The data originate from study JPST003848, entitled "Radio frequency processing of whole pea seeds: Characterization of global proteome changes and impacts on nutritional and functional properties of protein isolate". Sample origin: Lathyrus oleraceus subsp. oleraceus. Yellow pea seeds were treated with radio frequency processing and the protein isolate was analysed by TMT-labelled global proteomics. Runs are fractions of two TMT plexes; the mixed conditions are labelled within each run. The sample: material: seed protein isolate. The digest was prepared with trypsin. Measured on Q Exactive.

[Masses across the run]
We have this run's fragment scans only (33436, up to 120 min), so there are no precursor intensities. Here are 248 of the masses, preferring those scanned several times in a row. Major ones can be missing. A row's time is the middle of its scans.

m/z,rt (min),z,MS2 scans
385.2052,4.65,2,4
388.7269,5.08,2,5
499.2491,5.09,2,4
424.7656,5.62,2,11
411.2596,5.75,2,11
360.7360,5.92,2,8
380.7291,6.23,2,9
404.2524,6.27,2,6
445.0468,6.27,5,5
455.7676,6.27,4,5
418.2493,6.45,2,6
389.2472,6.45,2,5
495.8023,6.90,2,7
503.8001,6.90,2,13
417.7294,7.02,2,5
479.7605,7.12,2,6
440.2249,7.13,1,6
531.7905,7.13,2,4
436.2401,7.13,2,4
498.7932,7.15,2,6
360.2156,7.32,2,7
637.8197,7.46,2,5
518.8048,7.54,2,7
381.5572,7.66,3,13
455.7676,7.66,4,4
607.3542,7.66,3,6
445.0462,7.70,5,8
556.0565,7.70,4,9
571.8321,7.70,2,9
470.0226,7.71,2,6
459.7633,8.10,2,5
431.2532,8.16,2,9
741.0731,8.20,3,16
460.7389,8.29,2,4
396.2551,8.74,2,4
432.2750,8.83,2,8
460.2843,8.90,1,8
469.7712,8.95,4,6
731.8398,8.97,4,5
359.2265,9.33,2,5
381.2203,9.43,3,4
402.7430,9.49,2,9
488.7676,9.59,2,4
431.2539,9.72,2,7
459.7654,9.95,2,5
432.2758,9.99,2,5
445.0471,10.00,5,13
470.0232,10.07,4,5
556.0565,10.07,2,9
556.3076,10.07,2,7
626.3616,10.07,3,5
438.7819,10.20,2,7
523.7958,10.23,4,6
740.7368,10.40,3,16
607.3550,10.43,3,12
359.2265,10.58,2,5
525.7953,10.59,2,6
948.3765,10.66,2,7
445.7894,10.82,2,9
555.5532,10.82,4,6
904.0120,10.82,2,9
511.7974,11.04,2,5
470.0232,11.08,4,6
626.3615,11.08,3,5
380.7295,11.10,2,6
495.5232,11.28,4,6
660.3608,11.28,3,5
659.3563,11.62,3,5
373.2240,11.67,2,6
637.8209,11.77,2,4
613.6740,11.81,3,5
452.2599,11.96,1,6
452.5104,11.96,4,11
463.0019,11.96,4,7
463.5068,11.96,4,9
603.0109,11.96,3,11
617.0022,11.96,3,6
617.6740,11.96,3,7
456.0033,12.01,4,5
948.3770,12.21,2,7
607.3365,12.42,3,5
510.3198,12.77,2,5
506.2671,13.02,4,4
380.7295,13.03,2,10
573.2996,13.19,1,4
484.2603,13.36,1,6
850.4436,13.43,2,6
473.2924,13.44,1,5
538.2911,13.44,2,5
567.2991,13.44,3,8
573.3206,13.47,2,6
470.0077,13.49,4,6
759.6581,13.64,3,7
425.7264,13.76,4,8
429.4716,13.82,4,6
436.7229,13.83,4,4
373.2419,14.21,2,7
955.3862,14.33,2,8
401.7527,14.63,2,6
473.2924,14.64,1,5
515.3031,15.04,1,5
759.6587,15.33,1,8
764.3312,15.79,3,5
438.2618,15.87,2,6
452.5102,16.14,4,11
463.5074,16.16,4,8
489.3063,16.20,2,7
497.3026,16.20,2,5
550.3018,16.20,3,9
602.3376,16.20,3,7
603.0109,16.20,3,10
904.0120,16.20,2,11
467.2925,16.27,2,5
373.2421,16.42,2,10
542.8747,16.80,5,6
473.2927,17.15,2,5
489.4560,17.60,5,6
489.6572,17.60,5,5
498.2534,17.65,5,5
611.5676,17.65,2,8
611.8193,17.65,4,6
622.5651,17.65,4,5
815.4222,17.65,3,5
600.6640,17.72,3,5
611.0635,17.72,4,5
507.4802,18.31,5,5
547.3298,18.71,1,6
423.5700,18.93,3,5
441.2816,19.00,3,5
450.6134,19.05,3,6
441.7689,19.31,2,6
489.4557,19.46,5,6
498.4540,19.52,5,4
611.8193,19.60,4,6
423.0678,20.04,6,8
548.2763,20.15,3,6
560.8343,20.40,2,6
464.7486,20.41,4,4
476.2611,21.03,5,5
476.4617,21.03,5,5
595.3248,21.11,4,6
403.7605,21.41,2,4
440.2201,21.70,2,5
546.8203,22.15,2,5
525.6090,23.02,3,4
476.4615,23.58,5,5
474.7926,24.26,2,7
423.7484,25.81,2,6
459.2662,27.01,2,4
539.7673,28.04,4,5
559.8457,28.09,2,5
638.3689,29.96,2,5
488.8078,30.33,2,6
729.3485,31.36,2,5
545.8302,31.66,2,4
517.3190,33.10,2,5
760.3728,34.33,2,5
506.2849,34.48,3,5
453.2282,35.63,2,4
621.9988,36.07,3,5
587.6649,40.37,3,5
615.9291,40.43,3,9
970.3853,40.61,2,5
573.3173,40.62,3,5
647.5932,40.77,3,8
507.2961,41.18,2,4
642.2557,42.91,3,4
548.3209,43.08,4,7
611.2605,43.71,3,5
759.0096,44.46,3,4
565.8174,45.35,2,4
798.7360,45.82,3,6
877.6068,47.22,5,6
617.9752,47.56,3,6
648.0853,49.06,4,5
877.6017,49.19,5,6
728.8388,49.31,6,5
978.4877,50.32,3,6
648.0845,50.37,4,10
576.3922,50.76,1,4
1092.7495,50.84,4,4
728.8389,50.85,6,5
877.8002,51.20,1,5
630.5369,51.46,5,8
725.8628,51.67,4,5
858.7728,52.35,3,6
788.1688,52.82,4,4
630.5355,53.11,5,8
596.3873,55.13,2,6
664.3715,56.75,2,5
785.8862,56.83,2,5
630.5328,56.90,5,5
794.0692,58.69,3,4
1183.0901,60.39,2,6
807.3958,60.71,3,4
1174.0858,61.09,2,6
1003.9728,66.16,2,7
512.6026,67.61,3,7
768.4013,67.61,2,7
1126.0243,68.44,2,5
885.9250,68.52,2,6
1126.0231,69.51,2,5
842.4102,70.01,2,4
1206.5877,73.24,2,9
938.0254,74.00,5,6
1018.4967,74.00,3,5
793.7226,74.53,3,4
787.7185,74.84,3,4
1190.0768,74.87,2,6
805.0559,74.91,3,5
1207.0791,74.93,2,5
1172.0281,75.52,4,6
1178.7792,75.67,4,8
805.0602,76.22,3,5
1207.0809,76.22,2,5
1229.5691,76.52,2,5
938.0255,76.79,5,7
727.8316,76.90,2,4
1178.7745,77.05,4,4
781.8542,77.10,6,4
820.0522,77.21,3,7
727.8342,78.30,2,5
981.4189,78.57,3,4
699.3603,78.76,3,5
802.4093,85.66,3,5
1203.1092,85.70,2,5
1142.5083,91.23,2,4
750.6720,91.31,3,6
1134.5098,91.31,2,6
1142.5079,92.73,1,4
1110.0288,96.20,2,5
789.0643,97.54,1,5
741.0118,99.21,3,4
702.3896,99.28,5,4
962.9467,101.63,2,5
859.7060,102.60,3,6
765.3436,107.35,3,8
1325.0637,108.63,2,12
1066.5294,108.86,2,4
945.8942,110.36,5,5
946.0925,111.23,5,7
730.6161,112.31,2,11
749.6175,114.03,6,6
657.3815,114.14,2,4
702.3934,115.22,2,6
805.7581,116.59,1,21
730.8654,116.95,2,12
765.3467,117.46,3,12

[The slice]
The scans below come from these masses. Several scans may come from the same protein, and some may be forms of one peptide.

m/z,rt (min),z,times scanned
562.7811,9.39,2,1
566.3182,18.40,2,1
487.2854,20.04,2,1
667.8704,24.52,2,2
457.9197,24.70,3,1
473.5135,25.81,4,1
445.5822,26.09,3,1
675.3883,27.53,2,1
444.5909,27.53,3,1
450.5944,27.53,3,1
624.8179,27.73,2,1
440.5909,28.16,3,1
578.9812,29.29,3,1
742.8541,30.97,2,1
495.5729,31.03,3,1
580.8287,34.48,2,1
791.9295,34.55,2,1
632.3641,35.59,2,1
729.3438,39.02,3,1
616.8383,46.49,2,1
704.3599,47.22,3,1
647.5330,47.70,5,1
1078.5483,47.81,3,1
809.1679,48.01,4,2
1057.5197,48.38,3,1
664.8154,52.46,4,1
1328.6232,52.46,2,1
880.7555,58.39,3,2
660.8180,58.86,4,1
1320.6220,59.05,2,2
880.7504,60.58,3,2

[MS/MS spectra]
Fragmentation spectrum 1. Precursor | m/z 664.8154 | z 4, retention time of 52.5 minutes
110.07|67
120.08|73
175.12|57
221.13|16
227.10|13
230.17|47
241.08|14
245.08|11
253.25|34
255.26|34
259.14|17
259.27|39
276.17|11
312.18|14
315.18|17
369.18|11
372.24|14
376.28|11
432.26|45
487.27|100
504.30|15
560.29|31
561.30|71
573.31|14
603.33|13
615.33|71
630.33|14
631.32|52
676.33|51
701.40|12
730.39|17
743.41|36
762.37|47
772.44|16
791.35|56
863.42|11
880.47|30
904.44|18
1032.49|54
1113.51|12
Call: (+229.16)-AADQM(+15.99)TGQTFNDVGALDDEGVTR [very strong, 99%]
Ion assignments:
y1: 175.12
y2: 276.17
y4: 432.26
y5: 561.30
y6: 676.33
y7: 791.35
y8: 904.44
y10: 1032.49
b2: 372.24
b3: 487.27
b4: 615.33
b5: 762.37
b6: 863.42
y2-17: 259.14
internal-DE: 245.08
immonium F: 120.08
tag ion: 230.17

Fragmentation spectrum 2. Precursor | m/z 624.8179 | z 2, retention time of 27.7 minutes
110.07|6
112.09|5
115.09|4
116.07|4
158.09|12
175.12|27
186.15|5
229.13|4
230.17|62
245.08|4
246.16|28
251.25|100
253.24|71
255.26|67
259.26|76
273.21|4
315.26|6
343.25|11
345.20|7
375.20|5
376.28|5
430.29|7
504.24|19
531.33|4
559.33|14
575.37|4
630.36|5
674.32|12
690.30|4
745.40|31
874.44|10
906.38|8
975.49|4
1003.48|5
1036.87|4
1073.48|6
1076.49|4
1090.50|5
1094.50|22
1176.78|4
Call: (+229.16)-LSEADEEAR [very strong, 99%]
Ion assignments:
y1: 175.12
y2: 246.16
y3: 375.20
y4: 504.24
y6: 690.30
y8: 906.38
b1: 343.25
b2: 430.29
b3: 559.33
b4: 630.36
b5: 745.40
b6: 874.44
b7: 1003.48
y1-17: 158.09
y2-17: 229.13
a1: 315.26
a3: 531.33
a7: 975.49
immonium R-17: 112.09
tag ion: 230.17

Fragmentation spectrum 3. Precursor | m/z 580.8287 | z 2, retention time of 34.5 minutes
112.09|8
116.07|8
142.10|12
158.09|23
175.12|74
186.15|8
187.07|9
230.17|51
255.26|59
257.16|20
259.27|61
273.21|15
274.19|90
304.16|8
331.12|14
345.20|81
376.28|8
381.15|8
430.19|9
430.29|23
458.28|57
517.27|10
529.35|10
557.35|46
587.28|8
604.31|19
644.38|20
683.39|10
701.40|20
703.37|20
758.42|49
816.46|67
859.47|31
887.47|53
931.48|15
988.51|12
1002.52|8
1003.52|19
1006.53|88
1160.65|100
Call: (+229.16)-DLVSGGEVR [very strong, 99%]
Ion assignments:
y1: 175.12
y2: 274.19
y5: 517.27
y6: 604.31
y7: 703.37
y8: 816.46
b1: 345.20
b2: 458.28
b3: 557.35
b4: 644.38
b5: 701.40
b6: 758.42
b7: 887.47
y1-17: 158.09
y2-17: 257.16
y6-17: 587.28
b5-18: 683.39
a2: 430.29
a3: 529.35
a7: 859.47
p: 1160.65
internal-GE: 187.07
internal-SGGE: 331.12
immonium R-17: 112.09
tag ion: 230.17

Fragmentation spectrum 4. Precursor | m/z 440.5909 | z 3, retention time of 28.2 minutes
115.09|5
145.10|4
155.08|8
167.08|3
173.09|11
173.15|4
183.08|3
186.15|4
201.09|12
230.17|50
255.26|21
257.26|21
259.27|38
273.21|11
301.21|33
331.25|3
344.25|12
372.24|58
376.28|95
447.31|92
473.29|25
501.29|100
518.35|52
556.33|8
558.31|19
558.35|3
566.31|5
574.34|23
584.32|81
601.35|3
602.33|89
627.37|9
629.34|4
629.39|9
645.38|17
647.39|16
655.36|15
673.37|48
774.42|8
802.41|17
Call: (+229.16)-AAETAEAAK(+229.16) [very strong, 99%]
Ion assignments:
y1: 376.28
y2: 447.31
y3: 518.35
y4: 647.39
b1: 301.21
b2: 372.24
b3: 501.29
b4: 602.33
b5: 673.37
b6: 802.41
y4-18: 629.39
b4-18: 584.32
b5-18: 655.36
a1: 273.21
a2: 344.25
a3: 473.29
a4: 574.34
a5: 645.38
a6: 774.42
internal-TA-28: 145.10
internal-TA-18: 155.08
internal-TA: 173.09
internal-AE-18: 183.08
internal-AE: 201.09
tag ion: 230.17

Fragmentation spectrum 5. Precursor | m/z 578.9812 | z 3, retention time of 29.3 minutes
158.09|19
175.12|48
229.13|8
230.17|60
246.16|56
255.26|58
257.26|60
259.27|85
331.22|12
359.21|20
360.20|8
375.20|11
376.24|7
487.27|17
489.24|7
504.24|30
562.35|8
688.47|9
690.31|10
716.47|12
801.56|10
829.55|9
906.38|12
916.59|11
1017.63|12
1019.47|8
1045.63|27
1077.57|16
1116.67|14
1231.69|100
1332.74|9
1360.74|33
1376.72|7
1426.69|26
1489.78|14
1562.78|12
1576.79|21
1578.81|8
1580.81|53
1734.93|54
Relative to scan 2, the neutral mass is about 486.30 Da heavier. Recurring here: scan 2's y1, y2, y3, y4, y6 and y8. Shifted by that mass: scan 2's b1 to 829.55 (b3 here), b2 to 916.59 (b4 here), b3 to 1045.63 (b5 here), b4 to 1116.67 (b6 here), b5 to 1231.69 (b7 here).
Call: (+229.16)-EK(+229.16)LSEADEEAR [very strong, 99%]
Ion assignments:
y1: 175.12
y2: 246.16
y3: 375.20
y4: 504.24
y6: 690.31
y8: 906.38
y9: 1019.47
y10: 1376.72
b1: 359.21
b2: 716.47
b3: 829.55
b4: 916.59
b5: 1045.63
b6: 1116.67
b7: 1231.69
b8: 1360.74
b9: 1489.78
y1-17: 158.09
y2-17: 229.13
a1: 331.22
a2: 688.47
a3: 801.56
a5: 1017.63
a8: 1332.74
p: 1734.93
tag ion: 230.17

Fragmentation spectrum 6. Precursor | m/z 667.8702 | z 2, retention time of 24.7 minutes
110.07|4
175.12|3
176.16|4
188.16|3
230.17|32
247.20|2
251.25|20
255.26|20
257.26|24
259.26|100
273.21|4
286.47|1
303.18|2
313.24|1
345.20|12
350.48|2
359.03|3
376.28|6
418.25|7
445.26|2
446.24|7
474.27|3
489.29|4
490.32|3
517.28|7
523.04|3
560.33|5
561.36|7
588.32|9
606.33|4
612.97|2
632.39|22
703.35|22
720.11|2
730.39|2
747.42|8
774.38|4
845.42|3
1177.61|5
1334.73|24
Call: (+229.16)-DTAADAANK(+229.16) [very strong, 99%]
Ion assignments:
y1: 376.28
y2: 490.32
y3: 561.36
y4: 632.39
y5: 747.42
b1: 345.20
b2: 446.24
b3: 517.28
b4: 588.32
b5: 703.35
b6: 774.38
b7: 845.42
y5-17: 730.39
a2: 418.25
a3: 489.29
a4: 560.33
p: 1334.73
tag ion: 230.17

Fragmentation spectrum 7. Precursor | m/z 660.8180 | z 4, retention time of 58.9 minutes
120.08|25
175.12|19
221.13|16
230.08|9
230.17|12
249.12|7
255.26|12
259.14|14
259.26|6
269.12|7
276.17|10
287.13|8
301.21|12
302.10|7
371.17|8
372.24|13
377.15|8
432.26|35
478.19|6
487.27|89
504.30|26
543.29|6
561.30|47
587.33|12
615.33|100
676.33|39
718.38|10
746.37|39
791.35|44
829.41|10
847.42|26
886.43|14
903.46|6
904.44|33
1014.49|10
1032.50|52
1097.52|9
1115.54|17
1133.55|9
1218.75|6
Compared with scan 1, the neutral mass is about 15.99 Da lighter. Shared peaks include scan 1's b3, b4, y1, y2, y4, y5, y6 and y7. Shifted by that mass: that scan's b5 to 746.37, b6 to 847.42.
Call: (+229.16)-AADQMTGQTFNDVGALDDEGVTR [very strong, 99%]
Ion assignments:
y1: 175.12
y2: 276.17
y4: 432.26
y5: 561.30
y6: 676.33
y7: 791.35
b1: 301.21
b2: 372.24
b3: 487.27
b4: 615.33
b5: 746.37
b6: 847.42
b7: 904.44
b8: 1032.50
b9: 1133.55
y2-17: 259.14
y5-18: 543.29
b6-18: 829.41
b7-18: 886.43
b8-18: 1014.49
b9-18: 1115.54
a4: 587.33
a5: 718.38
internal-TF-28: 221.13
internal-ND: 230.08
internal-TF: 249.12
internal-TGQ-18: 269.12
internal-TGQ: 287.13
internal-DEG: 302.10
internal-FND: 377.15
internal-TFND: 478.19
immonium F: 120.08
tag ion: 230.17

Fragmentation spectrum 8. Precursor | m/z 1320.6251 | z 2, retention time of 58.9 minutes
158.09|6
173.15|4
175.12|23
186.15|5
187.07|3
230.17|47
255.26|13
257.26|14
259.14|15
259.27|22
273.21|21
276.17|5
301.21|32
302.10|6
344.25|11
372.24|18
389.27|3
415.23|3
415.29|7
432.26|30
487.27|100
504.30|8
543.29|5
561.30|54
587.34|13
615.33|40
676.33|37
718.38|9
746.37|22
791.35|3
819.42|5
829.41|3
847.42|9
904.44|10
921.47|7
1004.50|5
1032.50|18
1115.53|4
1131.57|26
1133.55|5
The same neutral mass as scan 7, at another charge and at about the same time. The peaks in common include scan 7's b8, b9, y1, y2, y4, y5, y6 and y7.
Call: (+229.16)-AADQMTGQTFNDVGALDDEGVTR [very strong, 99%]
Ion assignments:
y1: 175.12
y2: 276.17
y4: 432.26
y5: 561.30
y6: 676.33
y7: 791.35
y11: 1131.57
b1: 301.21
b2: 372.24
b3: 487.27
b4: 615.33
b5: 746.37
b6: 847.42
b7: 904.44
b8: 1032.50
b9: 1133.55
y1-17: 158.09
y2-17: 259.14
y4-17: 415.23
y5-18: 543.29
b6-18: 829.41
b9-18: 1115.53
a1: 273.21
a2: 344.25
a4: 587.34
a5: 718.38
a6: 819.42
a8: 1004.50
internal-AD: 187.07
internal-DEG: 302.10
tag ion: 230.17

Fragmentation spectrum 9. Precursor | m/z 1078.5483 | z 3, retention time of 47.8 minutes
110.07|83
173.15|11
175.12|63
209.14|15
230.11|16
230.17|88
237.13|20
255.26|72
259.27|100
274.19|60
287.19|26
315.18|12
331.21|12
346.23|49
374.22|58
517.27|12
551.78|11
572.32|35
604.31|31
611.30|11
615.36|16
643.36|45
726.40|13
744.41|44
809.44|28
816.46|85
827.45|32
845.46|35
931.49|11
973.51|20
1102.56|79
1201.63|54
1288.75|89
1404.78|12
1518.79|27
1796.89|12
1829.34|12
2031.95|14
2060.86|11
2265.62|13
Relative to scan 3, the neutral mass is about 2072.98 Da heavier. Shared peaks include scan 3's y1, y2, y5, y6 and y8.
Call: (+229.16)-GSPTATTQEVHVYDDDK(+229.16)DLVSGGEVR [very strong, 99%]
Ion assignments:
y1: 175.12
y2: 274.19
y5: 517.27
y6: 604.31
y8: 816.46
y9: 931.49
y10: 1288.75
y12: 1518.79
y14: 1796.89
b1: 287.19
b2: 374.22
b4: 572.32
b5: 643.36
b6: 744.41
b7: 845.46
b8: 973.51
b9: 1102.56
b10: 1201.63
b6-18: 726.40
b7-18: 827.45
a2: 346.23
a5: 615.36
internal-VH-28: 209.14
internal-TQ: 230.11
internal-VH: 237.13
immonium H: 110.07
tag ion: 230.17

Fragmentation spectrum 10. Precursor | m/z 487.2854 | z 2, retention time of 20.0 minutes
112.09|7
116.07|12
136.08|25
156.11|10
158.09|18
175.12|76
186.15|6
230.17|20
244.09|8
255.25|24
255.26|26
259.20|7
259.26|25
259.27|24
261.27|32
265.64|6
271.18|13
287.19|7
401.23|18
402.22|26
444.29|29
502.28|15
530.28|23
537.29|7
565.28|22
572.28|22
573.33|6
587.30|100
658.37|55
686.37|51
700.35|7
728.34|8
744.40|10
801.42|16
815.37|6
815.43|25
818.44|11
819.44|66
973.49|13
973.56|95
Call: (+229.16)-GNEGVIR [very strong, 99%]
Ion assignments:
y1: 175.12
y4: 444.29
y5: 573.33
b1: 287.19
b2: 401.23
b3: 530.28
b4: 587.30
b5: 686.37
y1-17: 158.09
y2-17: 271.18
a1: 259.20
a3: 502.28
a5: 658.37
p: 973.56
immonium R-17: 112.09
tag ion: 230.17

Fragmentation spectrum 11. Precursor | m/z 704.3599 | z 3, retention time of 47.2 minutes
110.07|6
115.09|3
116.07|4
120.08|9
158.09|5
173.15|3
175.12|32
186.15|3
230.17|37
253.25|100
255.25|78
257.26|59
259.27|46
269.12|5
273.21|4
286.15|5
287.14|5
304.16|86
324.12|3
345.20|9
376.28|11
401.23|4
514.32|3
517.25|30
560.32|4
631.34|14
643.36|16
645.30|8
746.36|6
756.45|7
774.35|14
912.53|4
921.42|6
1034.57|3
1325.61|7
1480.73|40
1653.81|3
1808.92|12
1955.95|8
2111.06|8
Call: (+229.16)-DGDQEFSK(+229.16)DVLDER [very strong, 99%]
Ion assignments:
y1: 175.12
y2: 304.16
y5: 631.34
b1: 345.20
b3: 517.25
b4: 645.30
b5: 774.35
b6: 921.42
b9: 1480.73
y1-17: 158.09
y2-18: 286.15
y2-17: 287.14
p: 2111.06
internal-SK(+229.16)D: 560.32
immonium F: 120.08
tag ion: 230.17

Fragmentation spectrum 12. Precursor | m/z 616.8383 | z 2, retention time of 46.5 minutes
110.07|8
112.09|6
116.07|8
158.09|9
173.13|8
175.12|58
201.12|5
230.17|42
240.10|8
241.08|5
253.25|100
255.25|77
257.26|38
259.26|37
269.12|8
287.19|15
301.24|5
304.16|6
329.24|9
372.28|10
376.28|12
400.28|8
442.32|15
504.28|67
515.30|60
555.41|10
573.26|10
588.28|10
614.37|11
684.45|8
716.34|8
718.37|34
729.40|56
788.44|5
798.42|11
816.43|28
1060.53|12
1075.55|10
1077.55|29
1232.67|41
Call: (+229.16)-GIDVDSLER [very strong, 99%]
Ion assignments:
y1: 175.12
y2: 304.16
y4: 504.28
y6: 718.37
b1: 287.19
b2: 400.28
b3: 515.30
b4: 614.37
b5: 729.40
b6: 816.43
y1-17: 158.09
b6-18: 798.42
a2: 372.28
a6: 788.44
p: 1232.67
internal-SL-28: 173.13
internal-SL: 201.12
immonium R-17: 112.09
tag ion: 230.17

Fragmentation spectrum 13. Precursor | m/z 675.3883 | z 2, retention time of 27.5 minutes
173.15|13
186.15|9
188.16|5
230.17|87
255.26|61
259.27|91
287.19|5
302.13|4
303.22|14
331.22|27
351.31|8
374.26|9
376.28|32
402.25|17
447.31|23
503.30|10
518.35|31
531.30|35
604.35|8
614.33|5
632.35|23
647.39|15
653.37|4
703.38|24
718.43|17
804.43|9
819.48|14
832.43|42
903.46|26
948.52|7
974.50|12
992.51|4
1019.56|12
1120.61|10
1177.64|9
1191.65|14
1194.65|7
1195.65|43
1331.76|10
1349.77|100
Call: (+229.16)-TAETAEAAK(+229.16) [very strong, 99%]
Ion assignments:
y1: 376.28
y2: 447.31
y3: 518.35
y4: 647.39
y5: 718.43
y6: 819.48
y7: 948.52
y8: 1019.56
b1: 331.22
b2: 402.25
b3: 531.30
b4: 632.35
b5: 703.38
b6: 832.43
b7: 903.46
b8: 974.50
b4-18: 614.33
a1: 303.22
a2: 374.26
a3: 503.30
a4: 604.35
a6: 804.43
p: 1349.77
internal-AET: 302.13
tag ion: 230.17

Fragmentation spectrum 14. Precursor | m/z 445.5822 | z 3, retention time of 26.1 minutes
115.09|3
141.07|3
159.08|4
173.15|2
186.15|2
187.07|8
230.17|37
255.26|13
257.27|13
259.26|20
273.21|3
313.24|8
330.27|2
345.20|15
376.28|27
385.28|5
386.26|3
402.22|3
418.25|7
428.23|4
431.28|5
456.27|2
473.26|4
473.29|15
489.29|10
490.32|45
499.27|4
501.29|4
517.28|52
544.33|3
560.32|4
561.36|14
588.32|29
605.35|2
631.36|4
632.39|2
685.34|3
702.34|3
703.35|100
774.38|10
Same neutral mass as scan 6, in a different charge state. Shared peaks include scan 6's b3, b4, b5, b6, y1, y2, y3 and y4.
Call: (+229.16)-DTAADAANK(+229.16) [very strong, 99%]
Ion assignments:
y1: 376.28
y2: 490.32
y3: 561.36
y4: 632.39
b1: 345.20
b3: 517.28
b4: 588.32
b5: 703.35
b6: 774.38
y2-17: 473.29
y3-17: 544.33
b2-18: 428.23
b3-18: 499.27
b5-18: 685.34
a2: 418.25
a3: 489.29
a4: 560.32
internal-AD-28: 159.08
internal-AD: 187.07
tag ion: 230.17

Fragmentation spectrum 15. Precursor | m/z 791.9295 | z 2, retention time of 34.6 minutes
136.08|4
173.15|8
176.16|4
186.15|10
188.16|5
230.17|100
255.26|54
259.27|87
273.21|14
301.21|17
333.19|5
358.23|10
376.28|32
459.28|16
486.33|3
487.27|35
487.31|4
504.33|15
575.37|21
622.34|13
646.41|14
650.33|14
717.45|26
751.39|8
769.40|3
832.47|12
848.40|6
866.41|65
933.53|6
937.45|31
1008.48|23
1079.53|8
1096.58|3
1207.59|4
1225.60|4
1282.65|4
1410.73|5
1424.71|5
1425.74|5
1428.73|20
Call: (+229.16)-AGEYTDAAAQK(+229.16) [very strong, 99%]
Ion assignments:
y1: 376.28
y2: 504.33
y3: 575.37
y4: 646.41
y5: 717.45
y6: 832.47
y7: 933.53
y8: 1096.58
y10: 1282.65
b1: 301.21
b2: 358.23
b3: 487.27
b4: 650.33
b5: 751.39
b6: 866.41
b7: 937.45
b8: 1008.48
b9: 1079.53
b10: 1207.59
y2-18: 486.33
y2-17: 487.31
b6-18: 848.40
a1: 273.21
a3: 459.28
a4: 622.34
immonium Y: 136.08
tag ion: 230.17

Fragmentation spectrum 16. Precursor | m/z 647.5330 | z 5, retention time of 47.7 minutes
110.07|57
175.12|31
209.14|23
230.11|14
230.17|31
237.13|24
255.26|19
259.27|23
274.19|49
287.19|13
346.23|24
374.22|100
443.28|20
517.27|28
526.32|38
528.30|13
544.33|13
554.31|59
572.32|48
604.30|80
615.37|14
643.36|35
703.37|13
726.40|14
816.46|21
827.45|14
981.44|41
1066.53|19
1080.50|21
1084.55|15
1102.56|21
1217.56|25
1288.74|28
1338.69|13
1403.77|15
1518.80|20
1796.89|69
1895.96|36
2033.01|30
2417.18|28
Same neutral mass as scan 9, at another charge and at about the same time. Shared peaks include that scan's y1, y2, y5, y6, y8, y10, y12 and y14.
Call: (+229.16)-GSPTATTQEVHVYDDDK(+229.16)DLVSGGEVR [very strong, 99%]
Ion assignments:
y1: 175.12
y2: 274.19
y5: 517.27
y6: 604.30
y7: 703.37
y8: 816.46
y10: 1288.74
y11: 1403.77
y12: 1518.80
y14: 1796.89
y15: 1895.96
y16: 2033.01
b1: 287.19
b2: 374.22
b4: 572.32
b5: 643.36
b9: 1102.56
b11: 1338.69
b4-18: 554.31
b6-18: 726.40
b7-18: 827.45
b9-18: 1084.55
a2: 346.23
a3: 443.28
a4: 544.33
a5: 615.37
internal-VH-28: 209.14
internal-TQ: 230.11
internal-VH: 237.13
immonium H: 110.07
tag ion: 230.17

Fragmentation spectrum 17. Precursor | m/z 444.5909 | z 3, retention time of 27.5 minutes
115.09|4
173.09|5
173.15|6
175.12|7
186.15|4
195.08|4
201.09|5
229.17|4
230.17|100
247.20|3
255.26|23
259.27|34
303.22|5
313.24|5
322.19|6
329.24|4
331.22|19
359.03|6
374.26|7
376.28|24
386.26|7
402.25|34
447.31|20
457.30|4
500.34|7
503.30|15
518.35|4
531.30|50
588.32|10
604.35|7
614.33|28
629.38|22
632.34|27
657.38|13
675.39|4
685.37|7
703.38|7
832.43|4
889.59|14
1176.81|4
Call: unidentified

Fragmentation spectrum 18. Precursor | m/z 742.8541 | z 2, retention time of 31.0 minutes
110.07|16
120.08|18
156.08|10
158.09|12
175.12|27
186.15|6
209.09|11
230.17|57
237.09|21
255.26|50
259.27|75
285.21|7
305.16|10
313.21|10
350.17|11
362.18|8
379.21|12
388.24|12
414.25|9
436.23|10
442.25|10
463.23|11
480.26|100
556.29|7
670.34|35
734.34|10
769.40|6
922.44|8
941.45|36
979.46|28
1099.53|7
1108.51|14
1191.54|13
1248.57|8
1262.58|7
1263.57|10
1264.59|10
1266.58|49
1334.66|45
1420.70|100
Call: (+229.16)-M(+15.99)EGGNVGDTGFR [very strong, 99%]
Ion assignments:
y1: 175.12
y3: 379.21
y4: 480.26
y9: 922.44
y10: 979.46
y11: 1108.51
b5: 734.34
y1-17: 158.09
y2-17: 305.16
y3-17: 362.18
y4-17: 463.23
b2-64: 442.25
b4-64: 556.29
b5-64: 670.34
b6-64: 769.40
b8-64: 941.45
b10-64: 1099.53
immonium F: 120.08
tag ion: 230.17

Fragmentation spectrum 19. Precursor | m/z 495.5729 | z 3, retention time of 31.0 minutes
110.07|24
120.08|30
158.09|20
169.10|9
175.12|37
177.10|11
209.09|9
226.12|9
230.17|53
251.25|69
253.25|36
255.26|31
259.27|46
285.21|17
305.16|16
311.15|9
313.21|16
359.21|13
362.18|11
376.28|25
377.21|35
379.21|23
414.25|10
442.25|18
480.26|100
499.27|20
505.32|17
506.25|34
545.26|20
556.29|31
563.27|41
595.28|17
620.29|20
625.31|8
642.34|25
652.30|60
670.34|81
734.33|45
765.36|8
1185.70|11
The same neutral mass as scan 18, at another charge and at about the same time. Shared peaks include scan 18's b5, y1, y3 and y4.
Call: (+229.16)-M(+15.99)EGGNVGDTGFR [very strong, 99%]
Ion assignments:
y1: 175.12
y3: 379.21
y4: 480.26
y5: 595.28
y6: 652.30
b1: 377.21
b2: 506.25
b3: 563.27
b4: 620.29
b5: 734.33
y1-17: 158.09
y2-17: 305.16
y3-17: 362.18
b2-64: 442.25
b3-64: 499.27
b3-18: 545.26
b4-64: 556.29
b5-64: 670.34
immonium F: 120.08
tag ion: 230.17

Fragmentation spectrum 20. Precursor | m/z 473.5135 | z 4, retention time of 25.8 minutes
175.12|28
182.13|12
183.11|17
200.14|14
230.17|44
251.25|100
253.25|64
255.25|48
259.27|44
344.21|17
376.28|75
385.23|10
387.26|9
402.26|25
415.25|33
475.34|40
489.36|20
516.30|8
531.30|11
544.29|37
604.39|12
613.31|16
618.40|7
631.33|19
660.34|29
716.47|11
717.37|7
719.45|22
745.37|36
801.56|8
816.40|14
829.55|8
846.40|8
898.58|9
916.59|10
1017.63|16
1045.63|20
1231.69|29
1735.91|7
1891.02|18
Compared with scan 5, this peptide measures about 156.10 Da heavier. The peaks in common include that scan's b2, b3, b4, b5, b7 and y1. Moved by the same mass: that scan's y2 to 402.26 (y3 here), y3 to 531.30 (y4 here), y4 to 660.34 (y5 here), y6 to 846.40 (y7 here).
Call: (+229.16)-EK(+229.16)LSEADEEARR [very strong, 99%]
Ion assignments:
y1: 175.12
y3: 402.26
y4: 531.30
y5: 660.34
y7: 846.40
b2: 716.47
b3: 829.55
b4: 916.59
b5: 1045.63
b7: 1231.69
y3-17: 385.23
b4-18: 898.58
a3: 801.56
a5: 1017.63
p: 1891.02
tag ion: 230.17

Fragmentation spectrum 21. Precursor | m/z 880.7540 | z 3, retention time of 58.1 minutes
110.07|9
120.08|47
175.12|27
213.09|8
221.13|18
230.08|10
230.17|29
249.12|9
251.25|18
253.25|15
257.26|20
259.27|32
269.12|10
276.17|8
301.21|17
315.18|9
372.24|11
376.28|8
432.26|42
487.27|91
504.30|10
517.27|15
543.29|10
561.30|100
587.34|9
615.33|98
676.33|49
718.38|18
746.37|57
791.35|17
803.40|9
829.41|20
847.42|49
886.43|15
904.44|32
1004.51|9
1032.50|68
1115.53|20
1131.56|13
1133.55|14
The same neutral mass as scan 7, at another charge. The peaks in common include scan 7's b8, b9, y1, y2, y4, y5, y6 and y7.
Call: (+229.16)-AADQMTGQTFNDVGALDDEGVTR [very strong, 99%]
Ion assignments:
y1: 175.12
y2: 276.17
y4: 432.26
y5: 561.30
y6: 676.33
y7: 791.35
y11: 1131.56
b1: 301.21
b2: 372.24
b3: 487.27
b4: 615.33
b5: 746.37
b6: 847.42
b7: 904.44
b8: 1032.50
b9: 1133.55
y5-18: 543.29
b6-18: 829.41
b7-18: 886.43
b9-18: 1115.53
a4: 587.34
a5: 718.38
a8: 1004.51
internal-TF-28: 221.13
internal-ND: 230.08
internal-TF: 249.12
immonium F: 120.08
tag ion: 230.17

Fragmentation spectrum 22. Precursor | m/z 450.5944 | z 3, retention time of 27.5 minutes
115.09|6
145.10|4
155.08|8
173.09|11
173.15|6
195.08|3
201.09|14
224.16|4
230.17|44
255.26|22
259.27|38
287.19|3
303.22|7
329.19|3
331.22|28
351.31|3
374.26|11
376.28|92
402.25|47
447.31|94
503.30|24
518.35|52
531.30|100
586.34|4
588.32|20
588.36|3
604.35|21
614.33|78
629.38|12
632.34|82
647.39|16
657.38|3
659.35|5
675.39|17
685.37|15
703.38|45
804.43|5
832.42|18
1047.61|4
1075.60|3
The same neutral mass as scan 13, at another charge and at about the same time. The peaks in common include that scan's b3, b4, b5, b6, y1, y2, y3 and y4.
Call: (+229.16)-TAETAEAAK(+229.16) [very strong, 99%]
Ion assignments:
y1: 376.28
y2: 447.31
y2^2+: 224.16
y3: 518.35
y4: 647.39
b1: 331.22
b2: 402.25
b3: 531.30
b4: 632.34
b5: 703.38
b6: 832.42
y4-18: 629.38
b4-18: 614.33
b5-18: 685.37
a1: 303.22
a2: 374.26
a3: 503.30
a4: 604.35
a6: 804.43
p^2+: 675.39
internal-TA-28: 145.10
internal-TA-18: 155.08
internal-TA: 173.09
internal-AE: 201.09
tag ion: 230.17

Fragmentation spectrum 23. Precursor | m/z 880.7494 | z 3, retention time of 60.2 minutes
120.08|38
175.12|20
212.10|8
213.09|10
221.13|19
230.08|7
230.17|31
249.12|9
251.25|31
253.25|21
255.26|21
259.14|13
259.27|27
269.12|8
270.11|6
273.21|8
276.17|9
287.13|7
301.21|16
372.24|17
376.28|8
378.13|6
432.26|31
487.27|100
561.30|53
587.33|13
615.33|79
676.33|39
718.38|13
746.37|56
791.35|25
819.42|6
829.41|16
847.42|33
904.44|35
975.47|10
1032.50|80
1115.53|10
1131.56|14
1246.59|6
The same neutral mass as scan 8, in a different charge state. Recurring here: scan 8's b8, y1, y2, y4, y5, y6, y7 and y11.
Call: (+229.16)-AADQMTGQTFNDVGALDDEGVTR [very strong, 99%]
Ion assignments:
y1: 175.12
y2: 276.17
y4: 432.26
y5: 561.30
y6: 676.33
y7: 791.35
y9: 975.47
y11: 1131.56
y12: 1246.59
b1: 301.21
b2: 372.24
b3: 487.27
b4: 615.33
b5: 746.37
b6: 847.42
b7: 904.44
b8: 1032.50
y2-17: 259.14
b6-18: 829.41
b9-18: 1115.53
a1: 273.21
a4: 587.33
a5: 718.38
a6: 819.42
internal-TF-28: 221.13
internal-ND: 230.08
internal-TF: 249.12
internal-TGQ-18: 269.12
internal-TGQ: 287.13
immonium F: 120.08
tag ion: 230.17

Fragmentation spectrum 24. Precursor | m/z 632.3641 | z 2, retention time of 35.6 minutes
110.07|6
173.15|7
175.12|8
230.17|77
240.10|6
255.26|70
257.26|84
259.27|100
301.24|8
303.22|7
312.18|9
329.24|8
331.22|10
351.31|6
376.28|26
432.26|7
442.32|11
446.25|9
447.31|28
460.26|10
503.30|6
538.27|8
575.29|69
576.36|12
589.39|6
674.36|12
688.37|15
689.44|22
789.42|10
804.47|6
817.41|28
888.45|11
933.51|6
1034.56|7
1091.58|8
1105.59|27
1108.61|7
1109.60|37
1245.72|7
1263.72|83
Call: (+229.16)-TEVEEAK(+229.16) [very strong, 98%]
Ion assignments:
y1: 376.28
y2: 447.31
y3: 576.36
y5: 804.47
y6: 933.51
b1: 331.22
b2: 460.26
b4: 688.37
b5: 817.41
b6: 888.45
a1: 303.22
a2: 432.26
a5: 789.42
p: 1263.72
tag ion: 230.17

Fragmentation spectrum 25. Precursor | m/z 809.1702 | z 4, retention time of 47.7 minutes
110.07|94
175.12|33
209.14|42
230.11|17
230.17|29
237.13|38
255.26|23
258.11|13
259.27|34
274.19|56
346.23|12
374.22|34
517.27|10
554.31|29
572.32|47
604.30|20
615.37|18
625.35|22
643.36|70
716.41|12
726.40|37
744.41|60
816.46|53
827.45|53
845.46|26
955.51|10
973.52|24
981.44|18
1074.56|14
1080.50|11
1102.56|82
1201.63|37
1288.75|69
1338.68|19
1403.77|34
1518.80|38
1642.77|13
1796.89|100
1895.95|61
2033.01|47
The same neutral mass as scan 16, at another charge and at about the same time. Recurring here: scan 16's y6, y8, y10, y11, y12, y14, y15 and y16.
Call: (+229.16)-GSPTATTQEVHVYDDDK(+229.16)DLVSGGEVR [strong, 90%]
Ion assignments:
y1: 175.12
y2: 274.19
y5: 517.27
y6: 604.30
y8: 816.46
y10: 1288.75
y11: 1403.77
y12: 1518.80
y14: 1796.89
y15: 1895.95
y16: 2033.01
b2: 374.22
b4: 572.32
b5: 643.36
b6: 744.41
b7: 845.46
b8: 973.52
b9: 1102.56
b10: 1201.63
b11: 1338.68
b4-18: 554.31
b5-18: 625.35
b6-18: 726.40
b7-18: 827.45
b8-18: 955.51
a2: 346.23
a5: 615.37
a6: 716.41
a9: 1074.56
internal-VH-28: 209.14
internal-TQ: 230.11
internal-VH: 237.13
internal-QE: 258.11
immonium H: 110.07
tag ion: 230.17

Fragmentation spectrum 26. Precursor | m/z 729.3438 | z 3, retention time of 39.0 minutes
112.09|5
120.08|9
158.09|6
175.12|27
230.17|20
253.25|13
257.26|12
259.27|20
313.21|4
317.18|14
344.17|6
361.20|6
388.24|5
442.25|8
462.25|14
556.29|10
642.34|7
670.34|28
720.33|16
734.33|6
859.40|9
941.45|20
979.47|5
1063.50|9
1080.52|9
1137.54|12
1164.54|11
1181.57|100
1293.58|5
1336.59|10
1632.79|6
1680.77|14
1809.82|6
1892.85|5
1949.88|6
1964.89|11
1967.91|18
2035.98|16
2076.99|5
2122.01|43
Compared with scan 19, this peptide measures about 701.31 Da heavier. Shared peaks include scan 19's b5 and y1. Shifted by that mass: that scan's y3 to 1080.52 (y8 here), y4 to 1181.57 (y9 here).
Call: (+229.16)-M(+15.99)EGGNVGDTGFREETWR [very strong, 99%]
Ion assignments:
y1: 175.12
y2: 361.20
y3: 462.25
y5: 720.33
y8: 1080.52
y9: 1181.57
y15: 1680.77
y16: 1809.82
b5: 734.33
y1-17: 158.09
y2-17: 344.17
y6-17: 859.40
y8-17: 1063.50
y9-17: 1164.54
y11-17: 1336.59
b2-64: 442.25
b4-64: 556.29
b5-64: 670.34
b8-64: 941.45
immonium R-17: 112.09
immonium F: 120.08
tag ion: 230.17

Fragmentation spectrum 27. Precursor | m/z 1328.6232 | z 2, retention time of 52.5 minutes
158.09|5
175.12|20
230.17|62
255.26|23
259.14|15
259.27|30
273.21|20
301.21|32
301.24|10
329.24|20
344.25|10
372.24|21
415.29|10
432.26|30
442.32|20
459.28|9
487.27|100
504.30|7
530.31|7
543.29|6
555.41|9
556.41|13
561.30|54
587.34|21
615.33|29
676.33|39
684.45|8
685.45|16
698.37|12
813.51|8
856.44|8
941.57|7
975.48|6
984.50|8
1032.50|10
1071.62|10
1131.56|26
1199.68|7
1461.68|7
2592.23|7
The same neutral mass as scan 1, at another charge and at about the same time. Shared peaks include that scan's b2, b3, b4, y1, y4, y5, y6 and y10.
Call: (+229.16)-AADQM(+15.99)TGQTFNDVGALDDEGVTR [very strong, 98%]
Ion assignments:
y1: 175.12
y4: 432.26
y5: 561.30
y6: 676.33
y9: 975.48
y10: 1032.50
y11: 1131.56
b1: 301.21
b2: 372.24
b3: 487.27
b4: 615.33
y1-17: 158.09
y2-17: 259.14
y5-18: 543.29
b5-64: 698.37
b7-64: 856.44
b8-64: 984.50
b12-64: 1461.68
a1: 273.21
a2: 344.25
a3: 459.28
a4: 587.34
tag ion: 230.17

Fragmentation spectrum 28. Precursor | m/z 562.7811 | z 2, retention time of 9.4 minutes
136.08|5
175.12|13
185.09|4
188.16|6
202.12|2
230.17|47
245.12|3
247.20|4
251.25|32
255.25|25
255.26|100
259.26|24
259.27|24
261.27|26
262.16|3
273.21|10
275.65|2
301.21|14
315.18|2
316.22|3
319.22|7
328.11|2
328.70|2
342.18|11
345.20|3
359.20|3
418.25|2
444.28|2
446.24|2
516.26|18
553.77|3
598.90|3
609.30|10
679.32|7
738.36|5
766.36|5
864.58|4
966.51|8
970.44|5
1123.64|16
Call: (+229.16)-NGDYSPSR [strong, 95%]
Ion assignments:
y1: 175.12
y3: 359.20
y4: 446.24
y5: 609.30
b3: 516.26
b4: 679.32
b5: 766.36
y2-17: 245.12
y3-17: 342.18
a1: 316.22
a5: 738.36
p-18^2+: 553.77
immonium Y: 136.08
tag ion: 230.17

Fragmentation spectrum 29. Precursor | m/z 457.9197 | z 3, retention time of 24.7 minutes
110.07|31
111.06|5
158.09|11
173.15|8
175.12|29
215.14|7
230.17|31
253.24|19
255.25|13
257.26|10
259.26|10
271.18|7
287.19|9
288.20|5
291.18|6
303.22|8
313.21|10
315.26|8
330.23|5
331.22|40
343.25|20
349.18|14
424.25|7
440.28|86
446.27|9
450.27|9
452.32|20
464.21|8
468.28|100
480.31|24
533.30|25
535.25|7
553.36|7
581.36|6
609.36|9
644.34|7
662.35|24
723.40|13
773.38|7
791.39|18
Call: (+229.16)-THLEESGTLR [very strong, 99%]
Ion assignments:
y1: 175.12
y2: 288.20
y4: 446.27
y5: 533.30
y6: 662.35
y7: 791.39
b1: 331.22
b2: 468.28
b3: 581.36
b3^2+: 291.18
y1-17: 158.09
y2-17: 271.18
y6-18: 644.34
y7-18: 773.38
b2-18: 450.27
a1: 303.22
a2: 440.28
a3: 553.36
internal-TL: 215.14
immonium H: 110.07
tag ion: 230.17

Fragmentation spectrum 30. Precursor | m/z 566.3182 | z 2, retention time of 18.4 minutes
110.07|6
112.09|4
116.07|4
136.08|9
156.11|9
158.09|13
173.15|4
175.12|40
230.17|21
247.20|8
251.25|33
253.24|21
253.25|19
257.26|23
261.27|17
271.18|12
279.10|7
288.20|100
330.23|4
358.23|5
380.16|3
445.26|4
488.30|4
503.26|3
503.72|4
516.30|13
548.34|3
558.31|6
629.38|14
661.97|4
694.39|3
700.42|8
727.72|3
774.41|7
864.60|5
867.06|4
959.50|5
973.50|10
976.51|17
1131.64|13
Call: (+229.16)-QSALAQER [strong, 85%] / anything else [very weak, 15%]
Ion assignments:
y1: 175.12
y4: 503.26
y7: 774.41
b1: 358.23
b2: 445.26
b3: 516.30
b4: 629.38
b5: 700.42
y1-17: 158.09
a1: 330.23
a3: 488.30
immonium R-17: 112.09
tag ion: 230.17

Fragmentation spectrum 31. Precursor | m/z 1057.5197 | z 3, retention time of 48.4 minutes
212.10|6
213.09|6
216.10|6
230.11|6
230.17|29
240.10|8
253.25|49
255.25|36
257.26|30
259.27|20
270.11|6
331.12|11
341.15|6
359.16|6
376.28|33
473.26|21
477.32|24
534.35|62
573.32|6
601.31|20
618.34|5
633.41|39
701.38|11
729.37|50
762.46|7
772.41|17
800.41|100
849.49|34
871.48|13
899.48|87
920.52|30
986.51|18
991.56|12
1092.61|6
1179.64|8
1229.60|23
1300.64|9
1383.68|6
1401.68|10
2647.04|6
Call: (+229.16)-GGEQQAVSQDATMTEQTSTAASEVGTK(+229.16) [very strong, 99%]
Ion assignments:
y1: 376.28
y2: 477.32
y3: 534.35
y4: 633.41
y5: 762.46
y6: 849.49
y7: 920.52
y8: 991.56
y9: 1092.61
y10: 1179.64
b3: 473.26
b4: 601.31
b5: 729.37
b6: 800.41
b7: 899.48
b8: 986.51
b10: 1229.60
b11: 1300.64
b12: 1401.68
b12-18: 1383.68
a4: 573.32
a5: 701.38
a6: 772.41
a7: 871.48
internal-QT-18: 212.10
internal-SQ: 216.10
internal-QT: 230.11
internal-SQD: 331.12
internal-TEQ-18: 341.15
internal-TEQ: 359.16
tag ion: 230.17

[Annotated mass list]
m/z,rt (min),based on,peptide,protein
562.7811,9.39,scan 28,(+229.16)-NGDYSPSR,26S proteasome non-ATPase regulatory subunit 4 homolog (A0A9D5AU64)
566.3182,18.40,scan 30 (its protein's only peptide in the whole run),(+229.16)-QSALAQER,Cytoplasmic 60S subunit biogenesis factor REI1 1 (A0A9D5A5X3) (rests on one peptide)
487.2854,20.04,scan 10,(+229.16)-GNEGVIR,Late embryogenesis abundant protein ECP63-like domain-containing protein (A0A9D5A5D8)
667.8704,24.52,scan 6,(+229.16)-DTAADAANK(+229.16),Late embryogenesis abundant protein ECP63-like domain-containing protein (A0A9D5A5D8)
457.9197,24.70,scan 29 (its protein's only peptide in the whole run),(+229.16)-THLEESGTLR,Translin (A0A9D4XS91) (rests on one peptide)
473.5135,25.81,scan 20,(+229.16)-EK(+229.16)LSEADEEARR,Late embryogenesis abundant protein ECP63-like domain-containing protein (A0A9D5A5D8)
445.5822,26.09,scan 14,(+229.16)-DTAADAANK(+229.16),Late embryogenesis abundant protein ECP63-like domain-containing protein (A0A9D5A5D8)
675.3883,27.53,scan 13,(+229.16)-TAETAEAAK(+229.16),Late embryogenesis abundant protein ECP63-like domain-containing protein (A0A9D5A5D8)
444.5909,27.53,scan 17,unknown,-
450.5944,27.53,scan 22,(+229.16)-TAETAEAAK(+229.16),Late embryogenesis abundant protein ECP63-like domain-containing protein (A0A9D5A5D8)
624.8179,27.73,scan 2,(+229.16)-LSEADEEAR,Late embryogenesis abundant protein ECP63-like domain-containing protein (A0A9D5A5D8)
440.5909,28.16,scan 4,(+229.16)-AAETAEAAK(+229.16),Late embryogenesis abundant protein ECP63-like domain-containing protein (A0A9D5A5D8)
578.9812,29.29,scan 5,(+229.16)-EK(+229.16)LSEADEEAR,Late embryogenesis abundant protein ECP63-like domain-containing protein (A0A9D5A5D8)
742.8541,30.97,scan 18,(+229.16)-M(+15.99)EGGNVGDTGFR,Late embryogenesis abundant protein ECP63-like domain-containing protein (A0A9D5A5D8)
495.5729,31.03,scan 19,(+229.16)-M(+15.99)EGGNVGDTGFR,Late embryogenesis abundant protein ECP63-like domain-containing protein (A0A9D5A5D8)
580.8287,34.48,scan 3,(+229.16)-DLVSGGEVR,Late embryogenesis abundant protein ECP63-like domain-containing protein (A0A9D5A5D8)
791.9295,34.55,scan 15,(+229.16)-AGEYTDAAAQK(+229.16),Late embryogenesis abundant protein ECP63-like domain-containing protein (A0A9D5A5D8)
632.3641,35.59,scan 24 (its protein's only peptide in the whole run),(+229.16)-TEVEEAK(+229.16),Cytochrome P450 (Q6YA92) (rests on one peptide)
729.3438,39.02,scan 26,(+229.16)-M(+15.99)EGGNVGDTGFREETWR,Late embryogenesis abundant protein ECP63-like domain-containing protein (A0A9D5A5D8)
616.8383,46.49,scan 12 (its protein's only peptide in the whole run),(+229.16)-GIDVDSLER,Signal recognition particle subunit SRP72 (A0A9D4VM97) (rests on one peptide)
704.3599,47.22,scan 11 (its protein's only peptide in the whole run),(+229.16)-DGDQEFSK(+229.16)DVLDER,PP2A regulatory subunit TAP46 (A0A9D5AET3) (rests on one peptide)
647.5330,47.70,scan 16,(+229.16)-GSPTATTQEVHVYDDDK(+229.16)DLVSGGEVR,Late embryogenesis abundant protein ECP63-like domain-containing protein (A0A9D5A5D8)
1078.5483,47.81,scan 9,(+229.16)-GSPTATTQEVHVYDDDK(+229.16)DLVSGGEVR,Late embryogenesis abundant protein ECP63-like domain-containing protein (A0A9D5A5D8)
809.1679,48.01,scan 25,(+229.16)-GSPTATTQEVHVYDDDK(+229.16)DLVSGGEVR,Late embryogenesis abundant protein ECP63-like domain-containing protein (A0A9D5A5D8)
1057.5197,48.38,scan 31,(+229.16)-GGEQQAVSQDATMTEQTSTAASEVGTK(+229.16),26S proteasome non-ATPase regulatory subunit 4 homolog (A0A9D5AU64)
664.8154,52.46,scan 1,(+229.16)-AADQM(+15.99)TGQTFNDVGALDDEGVTR,Late embryogenesis abundant protein ECP63-like domain-containing protein (A0A9D5A5D8)
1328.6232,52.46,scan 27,(+229.16)-AADQM(+15.99)TGQTFNDVGALDDEGVTR,Late embryogenesis abundant protein ECP63-like domain-containing protein (A0A9D5A5D8)
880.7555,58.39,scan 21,(+229.16)-AADQMTGQTFNDVGALDDEGVTR,Late embryogenesis abundant protein ECP63-like domain-containing protein (A0A9D5A5D8)
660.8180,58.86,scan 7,(+229.16)-AADQMTGQTFNDVGALDDEGVTR,Late embryogenesis abundant protein ECP63-like domain-containing protein (A0A9D5A5D8)
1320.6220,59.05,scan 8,(+229.16)-AADQMTGQTFNDVGALDDEGVTR,Late embryogenesis abundant protein ECP63-like domain-containing protein (A0A9D5A5D8)
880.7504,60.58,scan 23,(+229.16)-AADQMTGQTFNDVGALDDEGVTR,Late embryogenesis abundant protein ECP63-like domain-containing protein (A0A9D5A5D8)

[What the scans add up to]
- Scans 1, 2, 3, 4, 5, 6, 7, 8, 9, 10, 13, 14, 15, 16, 18, 19, 20, 21, 22, 23, 25, 26 and 27: 13 peptides of Late embryogenesis abundant protein ECP63-like domain-containing protein (KIW84_062107, A0A9D5A5D8). These scans cover residues 59-84, 113-123, 235-243, 259-267, 270-278, 290-301, 303-319, 321-327 and 342-364 of its 373 residues.
- Scans 28 and 31: 2 peptides of 26S proteasome non-ATPase regulatory subunit 4 homolog (KIW84_043059, A0A9D5AU64). These scans cover residues 18-25 and 259-285 of its 400 residues.